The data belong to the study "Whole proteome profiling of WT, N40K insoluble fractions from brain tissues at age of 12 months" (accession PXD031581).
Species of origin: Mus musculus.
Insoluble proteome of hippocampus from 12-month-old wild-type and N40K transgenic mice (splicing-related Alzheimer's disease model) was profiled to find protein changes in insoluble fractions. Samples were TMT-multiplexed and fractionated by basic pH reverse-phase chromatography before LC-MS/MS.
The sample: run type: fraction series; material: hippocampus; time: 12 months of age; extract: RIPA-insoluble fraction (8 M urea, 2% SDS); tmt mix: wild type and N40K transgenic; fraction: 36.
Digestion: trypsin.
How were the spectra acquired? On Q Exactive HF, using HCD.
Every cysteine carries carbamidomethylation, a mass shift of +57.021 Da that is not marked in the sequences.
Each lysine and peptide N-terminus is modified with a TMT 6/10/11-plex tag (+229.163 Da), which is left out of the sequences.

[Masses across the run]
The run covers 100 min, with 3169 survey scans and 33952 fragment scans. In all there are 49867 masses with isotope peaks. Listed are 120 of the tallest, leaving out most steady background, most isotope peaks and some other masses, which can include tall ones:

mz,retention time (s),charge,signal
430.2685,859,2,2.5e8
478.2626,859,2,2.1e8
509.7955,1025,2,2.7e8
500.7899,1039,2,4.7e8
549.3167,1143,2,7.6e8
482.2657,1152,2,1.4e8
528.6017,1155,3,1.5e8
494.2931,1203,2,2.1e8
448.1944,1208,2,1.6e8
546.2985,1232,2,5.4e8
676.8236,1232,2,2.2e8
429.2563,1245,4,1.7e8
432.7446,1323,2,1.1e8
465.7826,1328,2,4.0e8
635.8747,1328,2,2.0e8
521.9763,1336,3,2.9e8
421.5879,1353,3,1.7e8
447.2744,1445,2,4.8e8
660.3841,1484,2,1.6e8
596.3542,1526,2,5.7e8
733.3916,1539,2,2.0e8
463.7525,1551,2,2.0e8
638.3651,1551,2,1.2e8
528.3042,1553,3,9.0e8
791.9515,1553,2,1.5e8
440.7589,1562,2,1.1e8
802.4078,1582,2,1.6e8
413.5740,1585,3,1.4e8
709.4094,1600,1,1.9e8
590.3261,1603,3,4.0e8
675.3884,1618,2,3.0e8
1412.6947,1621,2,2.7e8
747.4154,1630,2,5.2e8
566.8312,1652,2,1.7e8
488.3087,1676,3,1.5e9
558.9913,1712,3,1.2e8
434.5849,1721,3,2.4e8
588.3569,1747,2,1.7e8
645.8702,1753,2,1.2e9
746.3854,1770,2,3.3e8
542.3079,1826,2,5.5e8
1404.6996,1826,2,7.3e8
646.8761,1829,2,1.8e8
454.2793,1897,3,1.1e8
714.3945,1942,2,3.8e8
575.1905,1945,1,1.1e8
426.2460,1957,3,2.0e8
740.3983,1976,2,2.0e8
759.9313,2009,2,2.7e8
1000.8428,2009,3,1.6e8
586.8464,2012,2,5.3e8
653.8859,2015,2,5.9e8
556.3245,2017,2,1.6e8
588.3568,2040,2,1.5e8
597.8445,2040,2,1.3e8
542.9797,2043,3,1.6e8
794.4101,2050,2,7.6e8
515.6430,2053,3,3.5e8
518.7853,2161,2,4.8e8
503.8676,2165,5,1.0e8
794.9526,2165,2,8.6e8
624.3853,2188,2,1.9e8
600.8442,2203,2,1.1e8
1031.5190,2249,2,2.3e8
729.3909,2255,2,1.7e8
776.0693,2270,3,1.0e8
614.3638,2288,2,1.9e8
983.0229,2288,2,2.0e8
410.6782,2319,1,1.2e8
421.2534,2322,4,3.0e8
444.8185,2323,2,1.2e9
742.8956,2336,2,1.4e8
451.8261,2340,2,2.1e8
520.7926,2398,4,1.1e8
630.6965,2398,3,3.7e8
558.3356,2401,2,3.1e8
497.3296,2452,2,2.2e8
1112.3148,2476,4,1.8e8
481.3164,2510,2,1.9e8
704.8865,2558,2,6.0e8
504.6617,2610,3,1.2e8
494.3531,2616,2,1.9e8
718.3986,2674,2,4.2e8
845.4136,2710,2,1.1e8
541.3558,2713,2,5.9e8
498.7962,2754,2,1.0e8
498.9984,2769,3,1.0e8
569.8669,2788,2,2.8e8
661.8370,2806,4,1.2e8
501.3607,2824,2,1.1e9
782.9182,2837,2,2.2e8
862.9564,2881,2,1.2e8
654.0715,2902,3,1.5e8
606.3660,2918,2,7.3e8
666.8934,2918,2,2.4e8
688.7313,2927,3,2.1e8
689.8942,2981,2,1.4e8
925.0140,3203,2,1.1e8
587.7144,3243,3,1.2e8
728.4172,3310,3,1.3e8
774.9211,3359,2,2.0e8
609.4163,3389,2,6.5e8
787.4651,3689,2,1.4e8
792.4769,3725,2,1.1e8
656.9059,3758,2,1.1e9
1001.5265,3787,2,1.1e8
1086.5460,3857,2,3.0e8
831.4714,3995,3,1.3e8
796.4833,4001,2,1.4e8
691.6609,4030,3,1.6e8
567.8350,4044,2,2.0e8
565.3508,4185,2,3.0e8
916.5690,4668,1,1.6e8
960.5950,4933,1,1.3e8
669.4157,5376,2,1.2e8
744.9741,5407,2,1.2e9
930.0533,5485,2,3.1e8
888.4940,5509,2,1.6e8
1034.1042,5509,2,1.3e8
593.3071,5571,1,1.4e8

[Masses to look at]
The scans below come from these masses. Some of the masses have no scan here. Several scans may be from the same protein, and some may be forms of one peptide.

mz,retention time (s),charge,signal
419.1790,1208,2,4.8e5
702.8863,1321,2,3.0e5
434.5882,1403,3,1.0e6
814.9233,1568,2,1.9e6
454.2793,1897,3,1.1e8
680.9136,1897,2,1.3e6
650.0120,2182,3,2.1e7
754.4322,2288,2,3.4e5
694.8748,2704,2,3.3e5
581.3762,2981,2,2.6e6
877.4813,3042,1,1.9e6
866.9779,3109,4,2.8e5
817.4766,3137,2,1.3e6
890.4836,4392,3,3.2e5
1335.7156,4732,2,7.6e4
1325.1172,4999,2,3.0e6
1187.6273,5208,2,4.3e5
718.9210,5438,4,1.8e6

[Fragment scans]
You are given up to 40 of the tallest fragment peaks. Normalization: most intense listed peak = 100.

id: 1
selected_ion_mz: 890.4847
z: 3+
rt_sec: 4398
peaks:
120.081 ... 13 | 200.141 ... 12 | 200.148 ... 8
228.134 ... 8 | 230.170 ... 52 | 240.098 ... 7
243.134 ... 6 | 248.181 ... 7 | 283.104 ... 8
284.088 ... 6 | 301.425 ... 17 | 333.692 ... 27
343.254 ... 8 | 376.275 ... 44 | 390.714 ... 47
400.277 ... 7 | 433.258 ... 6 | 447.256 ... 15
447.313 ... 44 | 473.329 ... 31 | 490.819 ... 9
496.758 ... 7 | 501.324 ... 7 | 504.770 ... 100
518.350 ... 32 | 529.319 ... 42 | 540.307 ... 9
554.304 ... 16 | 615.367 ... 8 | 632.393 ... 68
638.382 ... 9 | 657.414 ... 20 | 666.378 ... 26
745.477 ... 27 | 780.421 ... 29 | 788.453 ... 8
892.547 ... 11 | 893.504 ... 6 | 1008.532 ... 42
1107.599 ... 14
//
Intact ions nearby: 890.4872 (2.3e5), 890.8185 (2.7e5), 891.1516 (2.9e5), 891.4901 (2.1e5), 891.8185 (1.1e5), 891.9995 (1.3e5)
Assignment: LGEHNIDVLEGNEQFINAAK
Match confidence: high
Fragment annotation: b7++ = 504.770; y4 = 632.393; whole tag = 230.170; b5++ = 390.714; y2 = 447.313; y1 = 376.275; b3 = 529.319; b7 = 1008.532; y3 = 518.350; b5 = 780.421; y5 = 745.477; b4++ = 333.692; b4 = 666.378; b8++ = 554.304; b6++ = 447.256; b8 = 1107.599; Imm-F = 120.081; int NI-CO = 200.141; y6 = 892.547; a4 = 638.382; b1 = 343.254; int NI = 228.134; y4-NH3 = 615.367; b2 = 400.277; a3 = 501.324; int LE = 243.134; b6 = 893.504

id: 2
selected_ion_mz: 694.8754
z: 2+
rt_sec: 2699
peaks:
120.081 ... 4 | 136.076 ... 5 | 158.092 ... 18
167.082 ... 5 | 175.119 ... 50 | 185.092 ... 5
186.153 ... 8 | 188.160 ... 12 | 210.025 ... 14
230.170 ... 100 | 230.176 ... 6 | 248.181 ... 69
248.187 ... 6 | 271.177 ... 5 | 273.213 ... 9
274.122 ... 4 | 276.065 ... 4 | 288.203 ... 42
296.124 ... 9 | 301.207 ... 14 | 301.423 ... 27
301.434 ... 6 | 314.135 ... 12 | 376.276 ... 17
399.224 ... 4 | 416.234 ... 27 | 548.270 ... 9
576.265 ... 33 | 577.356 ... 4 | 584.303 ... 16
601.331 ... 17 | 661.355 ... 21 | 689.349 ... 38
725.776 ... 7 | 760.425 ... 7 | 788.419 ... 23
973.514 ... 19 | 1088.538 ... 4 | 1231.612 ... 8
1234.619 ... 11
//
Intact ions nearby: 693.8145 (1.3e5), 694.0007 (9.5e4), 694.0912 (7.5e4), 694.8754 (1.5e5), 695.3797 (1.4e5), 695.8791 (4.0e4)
Assignment: ADCLVPSEIR
Match confidence: high
Fragment annotation: whole tag = 230.170; y1 = 175.119; y2 = 288.203; b4 = 689.349; b3 = 576.265; b2 = 416.234; b5 = 788.419; a4 = 661.355; y8 = 973.514; y1-NH3 = 158.092; y5 = 601.331; y5-NH3 = 584.303; b1 = 301.207; int PSE = 314.135; a1 = 273.213; a3 = 548.270; int PSE-H2O = 296.124; a5 = 760.425; int PS = 185.092; y2-NH3 = 271.177; int PS-H2O = 167.082; int CL = 274.122; y9 = 1088.538; int DC = 276.065

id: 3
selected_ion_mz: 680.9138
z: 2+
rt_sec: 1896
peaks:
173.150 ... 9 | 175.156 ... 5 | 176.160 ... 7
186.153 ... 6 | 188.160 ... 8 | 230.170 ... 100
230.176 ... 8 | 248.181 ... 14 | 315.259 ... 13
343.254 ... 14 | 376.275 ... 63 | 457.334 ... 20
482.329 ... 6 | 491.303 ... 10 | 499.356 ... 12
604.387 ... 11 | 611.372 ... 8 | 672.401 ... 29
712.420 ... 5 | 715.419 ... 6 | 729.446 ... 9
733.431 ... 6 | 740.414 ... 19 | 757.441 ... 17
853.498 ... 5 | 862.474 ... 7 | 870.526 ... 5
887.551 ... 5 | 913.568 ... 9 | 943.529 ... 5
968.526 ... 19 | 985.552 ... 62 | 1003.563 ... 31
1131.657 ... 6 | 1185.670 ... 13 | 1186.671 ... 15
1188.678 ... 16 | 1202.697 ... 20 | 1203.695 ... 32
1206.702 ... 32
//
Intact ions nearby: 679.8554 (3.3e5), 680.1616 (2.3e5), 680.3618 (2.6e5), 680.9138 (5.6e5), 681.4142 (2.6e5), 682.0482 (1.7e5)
Assignment: IREEIDK
Match confidence: high
Fragment annotation: whole tag = 230.170; y1 = 376.275; b6 = 985.552; prec-NH3++ = 672.401; b6-NH3 = 968.526; b4-NH3 = 740.414; b4 = 757.441; b1 = 343.254; a1 = 315.259; b2 = 499.356; y3 = 604.387; y2 = 491.303; a4 = 729.446; b3-NH3 = 611.372; y5 = 862.474; y4 = 733.431; b2-NH3 = 482.329; y4-H2O = 715.419; b5-NH3 = 853.498; b5 = 870.526

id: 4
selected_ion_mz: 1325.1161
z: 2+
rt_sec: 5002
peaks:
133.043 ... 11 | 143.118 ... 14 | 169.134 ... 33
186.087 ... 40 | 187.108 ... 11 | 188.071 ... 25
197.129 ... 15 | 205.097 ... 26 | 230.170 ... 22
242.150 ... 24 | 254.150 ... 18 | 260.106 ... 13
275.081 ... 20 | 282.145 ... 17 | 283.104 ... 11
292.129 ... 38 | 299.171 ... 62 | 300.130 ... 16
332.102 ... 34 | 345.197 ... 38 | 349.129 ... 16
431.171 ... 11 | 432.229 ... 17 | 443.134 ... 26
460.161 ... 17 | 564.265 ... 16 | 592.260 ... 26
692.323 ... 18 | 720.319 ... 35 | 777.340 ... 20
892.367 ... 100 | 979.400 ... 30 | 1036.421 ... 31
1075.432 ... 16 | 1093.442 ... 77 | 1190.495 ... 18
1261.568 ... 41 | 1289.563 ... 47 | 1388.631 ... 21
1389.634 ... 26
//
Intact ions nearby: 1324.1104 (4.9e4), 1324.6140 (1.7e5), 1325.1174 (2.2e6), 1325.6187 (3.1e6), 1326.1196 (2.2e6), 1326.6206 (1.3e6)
Assignment: DSCQGDSGGPVVCNGQLQGIVSW
Match confidence: high
Fragment annotation: b6 = 892.367; b9 = 1093.442; int GQL = 299.171; b11 = 1289.563; a11 = 1261.568; int QG = 186.087; y2 = 292.129; b1 = 345.197; b4 = 720.319; int CNG = 332.102; int PV-CO = 169.134; b8 = 1036.421; b7 = 979.400; b12 M+1 = 1389.634; b3 = 592.260; y1 = 205.097; int QL = 242.150; whole tag = 230.170; b12 = 1388.631; int CN = 275.081; b5 = 777.340; b10 = 1190.495; a4 = 692.323; int GPV = 254.150; int CNGQ = 460.161; b2 = 432.229; int NGQ = 300.130; a3 = 564.265; b9-H2O = 1075.432; int PV = 197.129; int VC = 260.106; int VS = 187.108; int VCNG = 431.171; Imm-C(cam) = 133.043

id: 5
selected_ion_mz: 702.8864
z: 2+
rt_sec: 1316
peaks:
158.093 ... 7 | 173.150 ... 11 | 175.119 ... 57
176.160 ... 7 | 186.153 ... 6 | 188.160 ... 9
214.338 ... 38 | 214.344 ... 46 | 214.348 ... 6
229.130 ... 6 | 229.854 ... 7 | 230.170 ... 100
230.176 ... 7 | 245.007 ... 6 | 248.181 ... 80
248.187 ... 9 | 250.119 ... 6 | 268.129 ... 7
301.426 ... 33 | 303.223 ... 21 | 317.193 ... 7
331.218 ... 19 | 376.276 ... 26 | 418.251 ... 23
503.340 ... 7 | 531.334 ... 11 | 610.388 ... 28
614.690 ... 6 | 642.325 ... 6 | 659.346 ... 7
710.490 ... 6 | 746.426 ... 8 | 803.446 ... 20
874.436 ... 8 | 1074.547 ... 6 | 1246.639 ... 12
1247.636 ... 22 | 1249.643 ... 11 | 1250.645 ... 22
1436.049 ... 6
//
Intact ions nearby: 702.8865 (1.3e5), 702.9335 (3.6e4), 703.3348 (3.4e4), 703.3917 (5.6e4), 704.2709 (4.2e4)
Assignment: TSISQGPSTAAR
Match confidence: high
Fragment annotation: whole tag = 230.170; y1 = 175.119; b2 = 418.251; a1 = 303.223; b6 = 803.446; b1 = 331.218; b3 = 531.334; b5 = 746.426; y9 = 874.436; y3 = 317.193; y1-NH3 = 158.093; y7 = 659.346; a3 = 503.340; y11 = 1074.547; y7-NH3 = 642.325; y2-NH3 = 229.130

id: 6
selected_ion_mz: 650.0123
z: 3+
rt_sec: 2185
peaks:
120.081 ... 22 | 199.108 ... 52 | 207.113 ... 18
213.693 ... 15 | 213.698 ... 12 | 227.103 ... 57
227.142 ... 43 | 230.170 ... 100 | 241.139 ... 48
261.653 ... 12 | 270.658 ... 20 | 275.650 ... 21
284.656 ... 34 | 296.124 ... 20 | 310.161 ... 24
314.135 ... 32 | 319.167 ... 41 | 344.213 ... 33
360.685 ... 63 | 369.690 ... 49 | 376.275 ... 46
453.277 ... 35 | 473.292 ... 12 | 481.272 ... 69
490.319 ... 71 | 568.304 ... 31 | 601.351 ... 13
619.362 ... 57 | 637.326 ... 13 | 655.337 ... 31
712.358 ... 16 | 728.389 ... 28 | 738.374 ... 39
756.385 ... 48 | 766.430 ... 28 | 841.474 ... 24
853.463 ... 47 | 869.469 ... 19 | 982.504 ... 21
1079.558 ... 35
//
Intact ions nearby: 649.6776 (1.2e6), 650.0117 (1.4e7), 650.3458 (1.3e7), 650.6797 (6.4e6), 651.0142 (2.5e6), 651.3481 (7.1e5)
Assignment: none found

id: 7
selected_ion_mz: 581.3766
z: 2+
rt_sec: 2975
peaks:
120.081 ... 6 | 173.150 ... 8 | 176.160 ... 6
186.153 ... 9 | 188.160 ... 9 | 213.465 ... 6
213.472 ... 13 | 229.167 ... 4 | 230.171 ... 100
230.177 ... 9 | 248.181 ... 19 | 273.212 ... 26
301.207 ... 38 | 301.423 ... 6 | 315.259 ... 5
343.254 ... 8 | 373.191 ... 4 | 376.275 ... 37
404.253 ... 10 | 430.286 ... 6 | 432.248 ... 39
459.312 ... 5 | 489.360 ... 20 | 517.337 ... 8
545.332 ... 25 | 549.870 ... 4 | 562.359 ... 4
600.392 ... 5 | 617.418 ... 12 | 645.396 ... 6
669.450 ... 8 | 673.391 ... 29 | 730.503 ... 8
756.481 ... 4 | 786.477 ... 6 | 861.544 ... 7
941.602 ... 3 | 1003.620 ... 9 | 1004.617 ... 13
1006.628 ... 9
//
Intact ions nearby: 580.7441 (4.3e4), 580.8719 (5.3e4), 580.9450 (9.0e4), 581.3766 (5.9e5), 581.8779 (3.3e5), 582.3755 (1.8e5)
Assignment: MAIGAIK
Match confidence: low
Close rivals: AMGIAIK (very low)
Fragment annotation, assuming the first: whole tag = 230.171; b2 = 432.248; y1 = 376.275; b5 = 673.391; b3 = 545.332; y2 = 489.360; y4 = 617.418; a2 = 404.253; y5 = 730.503; a3 = 517.337; a5 = 645.396; b6 = 786.477; y4-NH3 = 600.392

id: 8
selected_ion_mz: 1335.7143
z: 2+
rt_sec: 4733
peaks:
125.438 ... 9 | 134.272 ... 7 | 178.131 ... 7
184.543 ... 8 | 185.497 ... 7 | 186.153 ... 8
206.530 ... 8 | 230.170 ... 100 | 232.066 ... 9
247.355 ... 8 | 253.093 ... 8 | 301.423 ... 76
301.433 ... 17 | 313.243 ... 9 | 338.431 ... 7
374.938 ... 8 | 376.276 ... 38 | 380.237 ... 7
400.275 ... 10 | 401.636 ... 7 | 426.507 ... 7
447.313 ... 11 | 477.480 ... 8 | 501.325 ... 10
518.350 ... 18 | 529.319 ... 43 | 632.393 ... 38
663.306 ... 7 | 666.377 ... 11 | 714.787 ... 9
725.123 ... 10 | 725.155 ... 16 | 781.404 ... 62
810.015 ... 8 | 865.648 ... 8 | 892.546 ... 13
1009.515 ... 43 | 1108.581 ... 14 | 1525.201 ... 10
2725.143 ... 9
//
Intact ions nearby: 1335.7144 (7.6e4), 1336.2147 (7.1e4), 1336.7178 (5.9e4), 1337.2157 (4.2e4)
Against scan 1, the neutral mass is about 0.98 Da heavier. Recurring here: that scan's b2, b3, b4, y1, y2, y3, y4 and y6. Shifted by that mass: scan 1's b5 to 781.404, b7 to 1009.515, b8 to 1108.581.
Assignment: LGEHN(deam)IDVLEGNEQFINAAK
Match confidence: high
Fragment annotation: whole tag = 230.170; b5 = 781.404; b3 = 529.319; b7 = 1009.515; y1 = 376.276; y4 = 632.393; y3 = 518.350; b8 = 1108.581; y6 = 892.546; b4 = 666.377; y2 = 447.313; b2 = 400.275; a3 = 501.325; int HN(deam) = 253.093

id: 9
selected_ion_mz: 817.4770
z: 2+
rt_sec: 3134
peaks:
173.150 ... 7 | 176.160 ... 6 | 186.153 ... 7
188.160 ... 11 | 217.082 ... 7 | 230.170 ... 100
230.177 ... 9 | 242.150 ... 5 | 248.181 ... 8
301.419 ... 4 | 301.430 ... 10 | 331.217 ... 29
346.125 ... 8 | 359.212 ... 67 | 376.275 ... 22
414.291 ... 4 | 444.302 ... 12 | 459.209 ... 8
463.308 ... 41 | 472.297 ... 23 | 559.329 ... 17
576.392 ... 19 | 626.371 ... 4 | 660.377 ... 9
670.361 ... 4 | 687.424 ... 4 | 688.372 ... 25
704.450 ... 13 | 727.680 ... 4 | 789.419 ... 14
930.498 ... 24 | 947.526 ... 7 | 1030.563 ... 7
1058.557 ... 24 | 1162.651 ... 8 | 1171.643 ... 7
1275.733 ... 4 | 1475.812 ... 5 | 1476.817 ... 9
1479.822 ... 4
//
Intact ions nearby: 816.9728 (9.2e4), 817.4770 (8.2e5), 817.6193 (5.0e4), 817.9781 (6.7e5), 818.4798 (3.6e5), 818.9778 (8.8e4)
Assignment: EISEELQISK
Match confidence: high
Fragment annotation: whole tag = 230.170; b1 = 359.212; y2 = 463.308; a1 = 331.217; b4 = 688.372; b7 = 1058.557; b6 = 930.498; b2 = 472.297; y1 = 376.275; y3 = 576.392; b3 = 559.329; y4 = 704.450; a2 = 444.302; a4 = 660.377; y8 = 1162.651; int SEE = 346.125; int ISEE = 459.209; b8 = 1171.643; a7 = 1030.563; int SE = 217.082; int LQ = 242.150; y4-NH3 = 687.424; y9 = 1275.733; b4-H2O = 670.361

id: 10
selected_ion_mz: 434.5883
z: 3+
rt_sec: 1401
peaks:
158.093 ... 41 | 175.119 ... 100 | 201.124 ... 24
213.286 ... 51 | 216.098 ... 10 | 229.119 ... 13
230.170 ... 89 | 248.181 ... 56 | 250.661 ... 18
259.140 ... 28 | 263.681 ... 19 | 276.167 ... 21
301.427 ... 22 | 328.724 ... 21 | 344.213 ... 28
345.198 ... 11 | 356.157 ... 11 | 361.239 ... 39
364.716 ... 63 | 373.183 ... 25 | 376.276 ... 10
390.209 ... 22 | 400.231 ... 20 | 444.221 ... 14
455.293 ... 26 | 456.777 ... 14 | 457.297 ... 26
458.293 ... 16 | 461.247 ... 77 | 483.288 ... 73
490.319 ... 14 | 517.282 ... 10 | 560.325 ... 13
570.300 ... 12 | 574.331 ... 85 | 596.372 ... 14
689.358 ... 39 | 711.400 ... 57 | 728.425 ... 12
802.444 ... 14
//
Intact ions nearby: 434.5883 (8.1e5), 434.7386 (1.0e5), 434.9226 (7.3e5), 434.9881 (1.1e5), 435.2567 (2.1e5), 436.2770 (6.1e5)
Assignment: NRIDIANTR
Match confidence: high
Fragment annotation: y1 = 175.119; whole tag = 230.170; y5 = 574.331; y4 = 461.247; b2-NH3 = 483.288; b4++ = 364.716; b4-NH3 = 711.400; y1-NH3 = 158.093; y6 = 689.358; b1 = 344.213; y2-NH3 = 259.140; y3-NH3 = 373.183; int ID-CO = 201.124; y3 = 390.209; y2 = 276.167; b2++ = 250.661; y4-NH3 = 444.221; y7 = 802.444; b6++ = 456.777; b3-NH3 = 596.372; int ID = 229.119; b4 = 728.425; int NT = 216.098

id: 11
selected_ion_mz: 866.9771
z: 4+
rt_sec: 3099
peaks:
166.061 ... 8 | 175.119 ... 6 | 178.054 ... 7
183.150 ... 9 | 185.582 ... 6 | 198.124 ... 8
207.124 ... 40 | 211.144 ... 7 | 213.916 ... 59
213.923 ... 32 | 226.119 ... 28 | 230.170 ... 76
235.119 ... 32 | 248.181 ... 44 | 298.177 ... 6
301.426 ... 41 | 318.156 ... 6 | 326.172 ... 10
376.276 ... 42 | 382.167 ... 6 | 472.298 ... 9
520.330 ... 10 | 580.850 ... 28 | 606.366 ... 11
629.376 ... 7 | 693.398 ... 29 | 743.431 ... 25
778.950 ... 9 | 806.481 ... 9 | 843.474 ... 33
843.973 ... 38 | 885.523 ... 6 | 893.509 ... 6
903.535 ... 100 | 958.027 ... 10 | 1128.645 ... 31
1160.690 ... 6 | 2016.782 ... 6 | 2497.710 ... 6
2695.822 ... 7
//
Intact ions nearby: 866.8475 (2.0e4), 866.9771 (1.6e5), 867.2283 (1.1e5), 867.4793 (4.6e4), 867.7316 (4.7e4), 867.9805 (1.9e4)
Assignment: LETKTEPVEAEVESTPHPQPLSTEK selected as M+1
Match confidence: high
Fragment annotation: y6 = 903.535; whole tag = 230.170; y1 = 376.276; int PH-CO = 207.124; b11++ M+1 = 843.973; b11++ = 843.474; int PH = 235.119; y8 = 1128.645; y4 = 693.398; int PQ = 226.119; b6++ = 580.850; b9++ = 743.431; y3 = 606.366; int EPV = 326.172; y5 = 806.481; int PL-CO = 183.150; b10++ = 778.950; b2 = 472.298; int PQ-CO = 198.124; b7++ = 629.376; int PL = 211.144; b6 = 1160.690; y6-H2O = 885.523; int PLS = 298.177

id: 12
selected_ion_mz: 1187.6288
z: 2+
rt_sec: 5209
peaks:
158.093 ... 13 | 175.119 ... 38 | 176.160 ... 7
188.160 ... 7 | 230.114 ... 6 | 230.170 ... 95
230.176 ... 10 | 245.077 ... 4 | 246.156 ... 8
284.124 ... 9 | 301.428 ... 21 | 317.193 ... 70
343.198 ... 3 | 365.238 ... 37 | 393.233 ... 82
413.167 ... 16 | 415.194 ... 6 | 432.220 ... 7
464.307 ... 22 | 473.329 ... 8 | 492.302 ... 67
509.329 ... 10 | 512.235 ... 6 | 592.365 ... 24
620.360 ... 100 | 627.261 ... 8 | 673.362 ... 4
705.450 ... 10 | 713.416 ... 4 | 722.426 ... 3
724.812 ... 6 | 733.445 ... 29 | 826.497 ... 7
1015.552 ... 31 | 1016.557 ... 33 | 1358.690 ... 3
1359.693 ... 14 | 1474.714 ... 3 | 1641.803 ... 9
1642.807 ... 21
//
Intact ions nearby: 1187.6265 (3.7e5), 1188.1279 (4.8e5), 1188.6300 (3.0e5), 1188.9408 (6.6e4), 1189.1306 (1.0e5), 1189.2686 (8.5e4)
Assignment: YVQLPADEVDTQLLQDAAR
Match confidence: high
Fragment annotation: b3 = 620.360; whole tag = 230.170; b1 = 393.233; y3 = 317.193; b2 = 492.302; y1 = 175.119; a1 = 365.238; b7 = 1016.557; y9 = 1015.552; b4 = 733.445; a3 = 592.365; a2 = 464.307; int PADE = 413.167; b10 = 1359.693; y1-NH3 = 158.093; a4 = 705.450; int PAD = 284.124; y15 = 1641.803; int PADEVD = 627.261; y2 = 246.156; y4 = 432.220; int TQ = 230.114; y4-NH3 = 415.194; int PADEV = 512.235; y6 = 673.362; int DE = 245.077; y12 = 1358.690; int TQL = 343.198

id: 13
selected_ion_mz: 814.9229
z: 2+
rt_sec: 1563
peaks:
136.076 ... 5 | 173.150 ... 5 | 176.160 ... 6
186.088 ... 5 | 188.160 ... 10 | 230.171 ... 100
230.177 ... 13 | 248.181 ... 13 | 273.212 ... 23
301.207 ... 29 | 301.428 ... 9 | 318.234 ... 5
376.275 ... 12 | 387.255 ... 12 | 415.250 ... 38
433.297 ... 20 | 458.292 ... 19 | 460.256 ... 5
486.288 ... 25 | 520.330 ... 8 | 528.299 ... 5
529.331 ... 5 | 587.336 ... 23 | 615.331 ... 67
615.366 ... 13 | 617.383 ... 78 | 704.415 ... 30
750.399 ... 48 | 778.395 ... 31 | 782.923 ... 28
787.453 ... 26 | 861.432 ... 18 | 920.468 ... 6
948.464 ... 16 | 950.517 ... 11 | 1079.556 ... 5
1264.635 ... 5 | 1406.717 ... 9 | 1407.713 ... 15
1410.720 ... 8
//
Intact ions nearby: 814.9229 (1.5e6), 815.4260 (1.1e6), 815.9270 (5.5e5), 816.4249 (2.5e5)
Assignment: ANAEYM(ox)SPSGK
Match confidence: high
Fragment annotation: whole tag = 230.171; y4 = 617.383; b4 = 615.331; a5 = 750.399; b2 = 415.250; b5 = 778.395; y5 = 704.415; b1 = 301.207; prec-CH4SO++ = 782.923; y6-CH4SO = 787.453; b3 = 486.288; a4 = 587.336; a1 = 273.212; y2 = 433.297; a3 = 458.292; b6-CH4SO = 861.432; b7-CH4SO = 948.464; y1 = 376.275; a2 = 387.255; y7-CH4SO = 950.517; y3 = 520.330; Imm-Y = 136.076; int NA = 186.088; y10-CH4SO = 1264.635; y8-CH4SO = 1079.556

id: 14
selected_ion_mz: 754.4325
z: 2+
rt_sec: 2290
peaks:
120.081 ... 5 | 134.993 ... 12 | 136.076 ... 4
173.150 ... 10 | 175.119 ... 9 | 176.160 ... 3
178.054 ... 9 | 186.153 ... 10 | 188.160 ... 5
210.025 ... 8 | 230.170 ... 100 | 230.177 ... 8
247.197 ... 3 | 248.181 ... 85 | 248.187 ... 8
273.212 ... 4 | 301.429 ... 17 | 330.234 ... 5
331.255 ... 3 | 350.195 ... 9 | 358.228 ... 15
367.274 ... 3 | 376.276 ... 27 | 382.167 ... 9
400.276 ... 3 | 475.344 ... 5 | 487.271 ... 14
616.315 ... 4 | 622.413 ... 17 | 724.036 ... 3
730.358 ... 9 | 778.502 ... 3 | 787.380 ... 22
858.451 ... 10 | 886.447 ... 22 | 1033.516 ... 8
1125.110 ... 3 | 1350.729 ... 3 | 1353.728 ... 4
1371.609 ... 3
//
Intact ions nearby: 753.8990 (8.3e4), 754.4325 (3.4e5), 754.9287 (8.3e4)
Assignment: QEENGVFVK
Match confidence: high
Fragment annotation: whole tag = 230.170; y1 = 376.276; b5 = 787.380; b6 = 886.447; y3 = 622.413; b1 = 358.228; b2 = 487.271; a6 = 858.451; b4 = 730.358; b7 = 1033.516; Imm-F = 120.081; y2 = 475.344; a1 = 330.234; b3 = 616.315; y5 = 778.502

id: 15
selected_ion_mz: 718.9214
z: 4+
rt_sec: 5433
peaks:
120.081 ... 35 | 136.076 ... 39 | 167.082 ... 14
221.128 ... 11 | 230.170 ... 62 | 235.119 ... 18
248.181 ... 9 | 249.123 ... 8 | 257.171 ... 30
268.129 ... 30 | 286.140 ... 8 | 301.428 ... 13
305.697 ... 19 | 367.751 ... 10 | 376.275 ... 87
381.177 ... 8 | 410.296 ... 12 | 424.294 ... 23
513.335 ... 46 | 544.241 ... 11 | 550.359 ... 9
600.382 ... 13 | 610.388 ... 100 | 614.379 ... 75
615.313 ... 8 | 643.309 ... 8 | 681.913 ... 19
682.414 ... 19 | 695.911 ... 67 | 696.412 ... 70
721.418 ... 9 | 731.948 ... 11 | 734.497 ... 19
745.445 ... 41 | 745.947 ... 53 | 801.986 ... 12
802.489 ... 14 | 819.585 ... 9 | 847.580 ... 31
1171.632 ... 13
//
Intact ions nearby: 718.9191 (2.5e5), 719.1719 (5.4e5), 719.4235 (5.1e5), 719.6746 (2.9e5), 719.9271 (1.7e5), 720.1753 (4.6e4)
Assignment: FKLPPGEYVLVPSTFEPHK
Match confidence: high
Fragment annotation: y3 = 610.388; y1 = 376.275; b7++ = 614.379; b8++ M+1 = 696.412; b8++ = 695.911; whole tag = 230.170; b9++ M+1 = 745.947; y2 = 513.335; b9++ = 745.445; Imm-Y = 136.076; Imm-F = 120.081; b3 = 847.580; int PST-H2O = 268.129; y2++ = 257.171; b3++ = 424.294; y3++ = 305.697; b2 = 734.497; int PH = 235.119; b10++ M+1 = 802.489; y8 = 1171.632; b10++ = 801.986; int PPGEY = 544.241; int TF-CO = 221.128; b2++ = 367.751; y4-H2O = 721.418; a3 = 819.585; int PST = 286.140; int PPGE = 381.177; int TF = 249.123; int PPGEYV = 643.309

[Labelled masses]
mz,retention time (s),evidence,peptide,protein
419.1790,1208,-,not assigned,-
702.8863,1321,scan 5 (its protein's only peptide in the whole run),TSISQGPSTAAR,Dock6 (rests on one peptide)
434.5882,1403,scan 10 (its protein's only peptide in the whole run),NRIDIANTR,Snap23 (rests on one peptide)
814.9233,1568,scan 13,ANAEYM(ox)SPSGK,Mtx2
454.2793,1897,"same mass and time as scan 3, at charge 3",IREEIDK,Septin5
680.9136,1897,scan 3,IREEIDK,Septin5
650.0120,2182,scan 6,not assigned,-
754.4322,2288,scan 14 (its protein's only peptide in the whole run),QEENGVFVK,Trmt1l (rests on one peptide)
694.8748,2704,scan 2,ADCLVPSEIR,Septin5
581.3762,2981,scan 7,MAIGAIK (uncertain),-
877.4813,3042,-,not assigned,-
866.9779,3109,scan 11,LETKTEPVEAEVESTPHPQPLSTEK selected as M+1,Epb41l3
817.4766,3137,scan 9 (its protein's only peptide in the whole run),EISEELQISK,Epm2aip1 (rests on one peptide)
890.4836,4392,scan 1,LGEHNIDVLEGNEQFINAAK,"Trypsin (P00761) of Sus scrofa, a contaminant"
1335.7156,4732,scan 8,LGEHN(deam)IDVLEGNEQFINAAK,"Trypsin (P00761) of Sus scrofa, a contaminant"
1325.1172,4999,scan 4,DSCQGDSGGPVVCNGQLQGIVSW,"Trypsin (P00761) of Sus scrofa (or a close relative), a contaminant"
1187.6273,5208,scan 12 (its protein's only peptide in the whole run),YVQLPADEVDTQLLQDAAR,Lsm2 (rests on one peptide)
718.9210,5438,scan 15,FKLPPGEYVLVPSTFEPHK,Capn2

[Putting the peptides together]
- Scans 1, 4 and 8: 2 peptides of Trypsin (P00761, Sus scrofa), a common contaminant. These scans cover residues 58-77 and 179-201 of its 231 residues. 1 of the peptides could also come from a close relative.
- Scans 2 and 3: 2 peptides of Septin-5 (Septin5, Q9Z2Q6). These scans cover residues 191-200 and 206-212 of its 369 residues.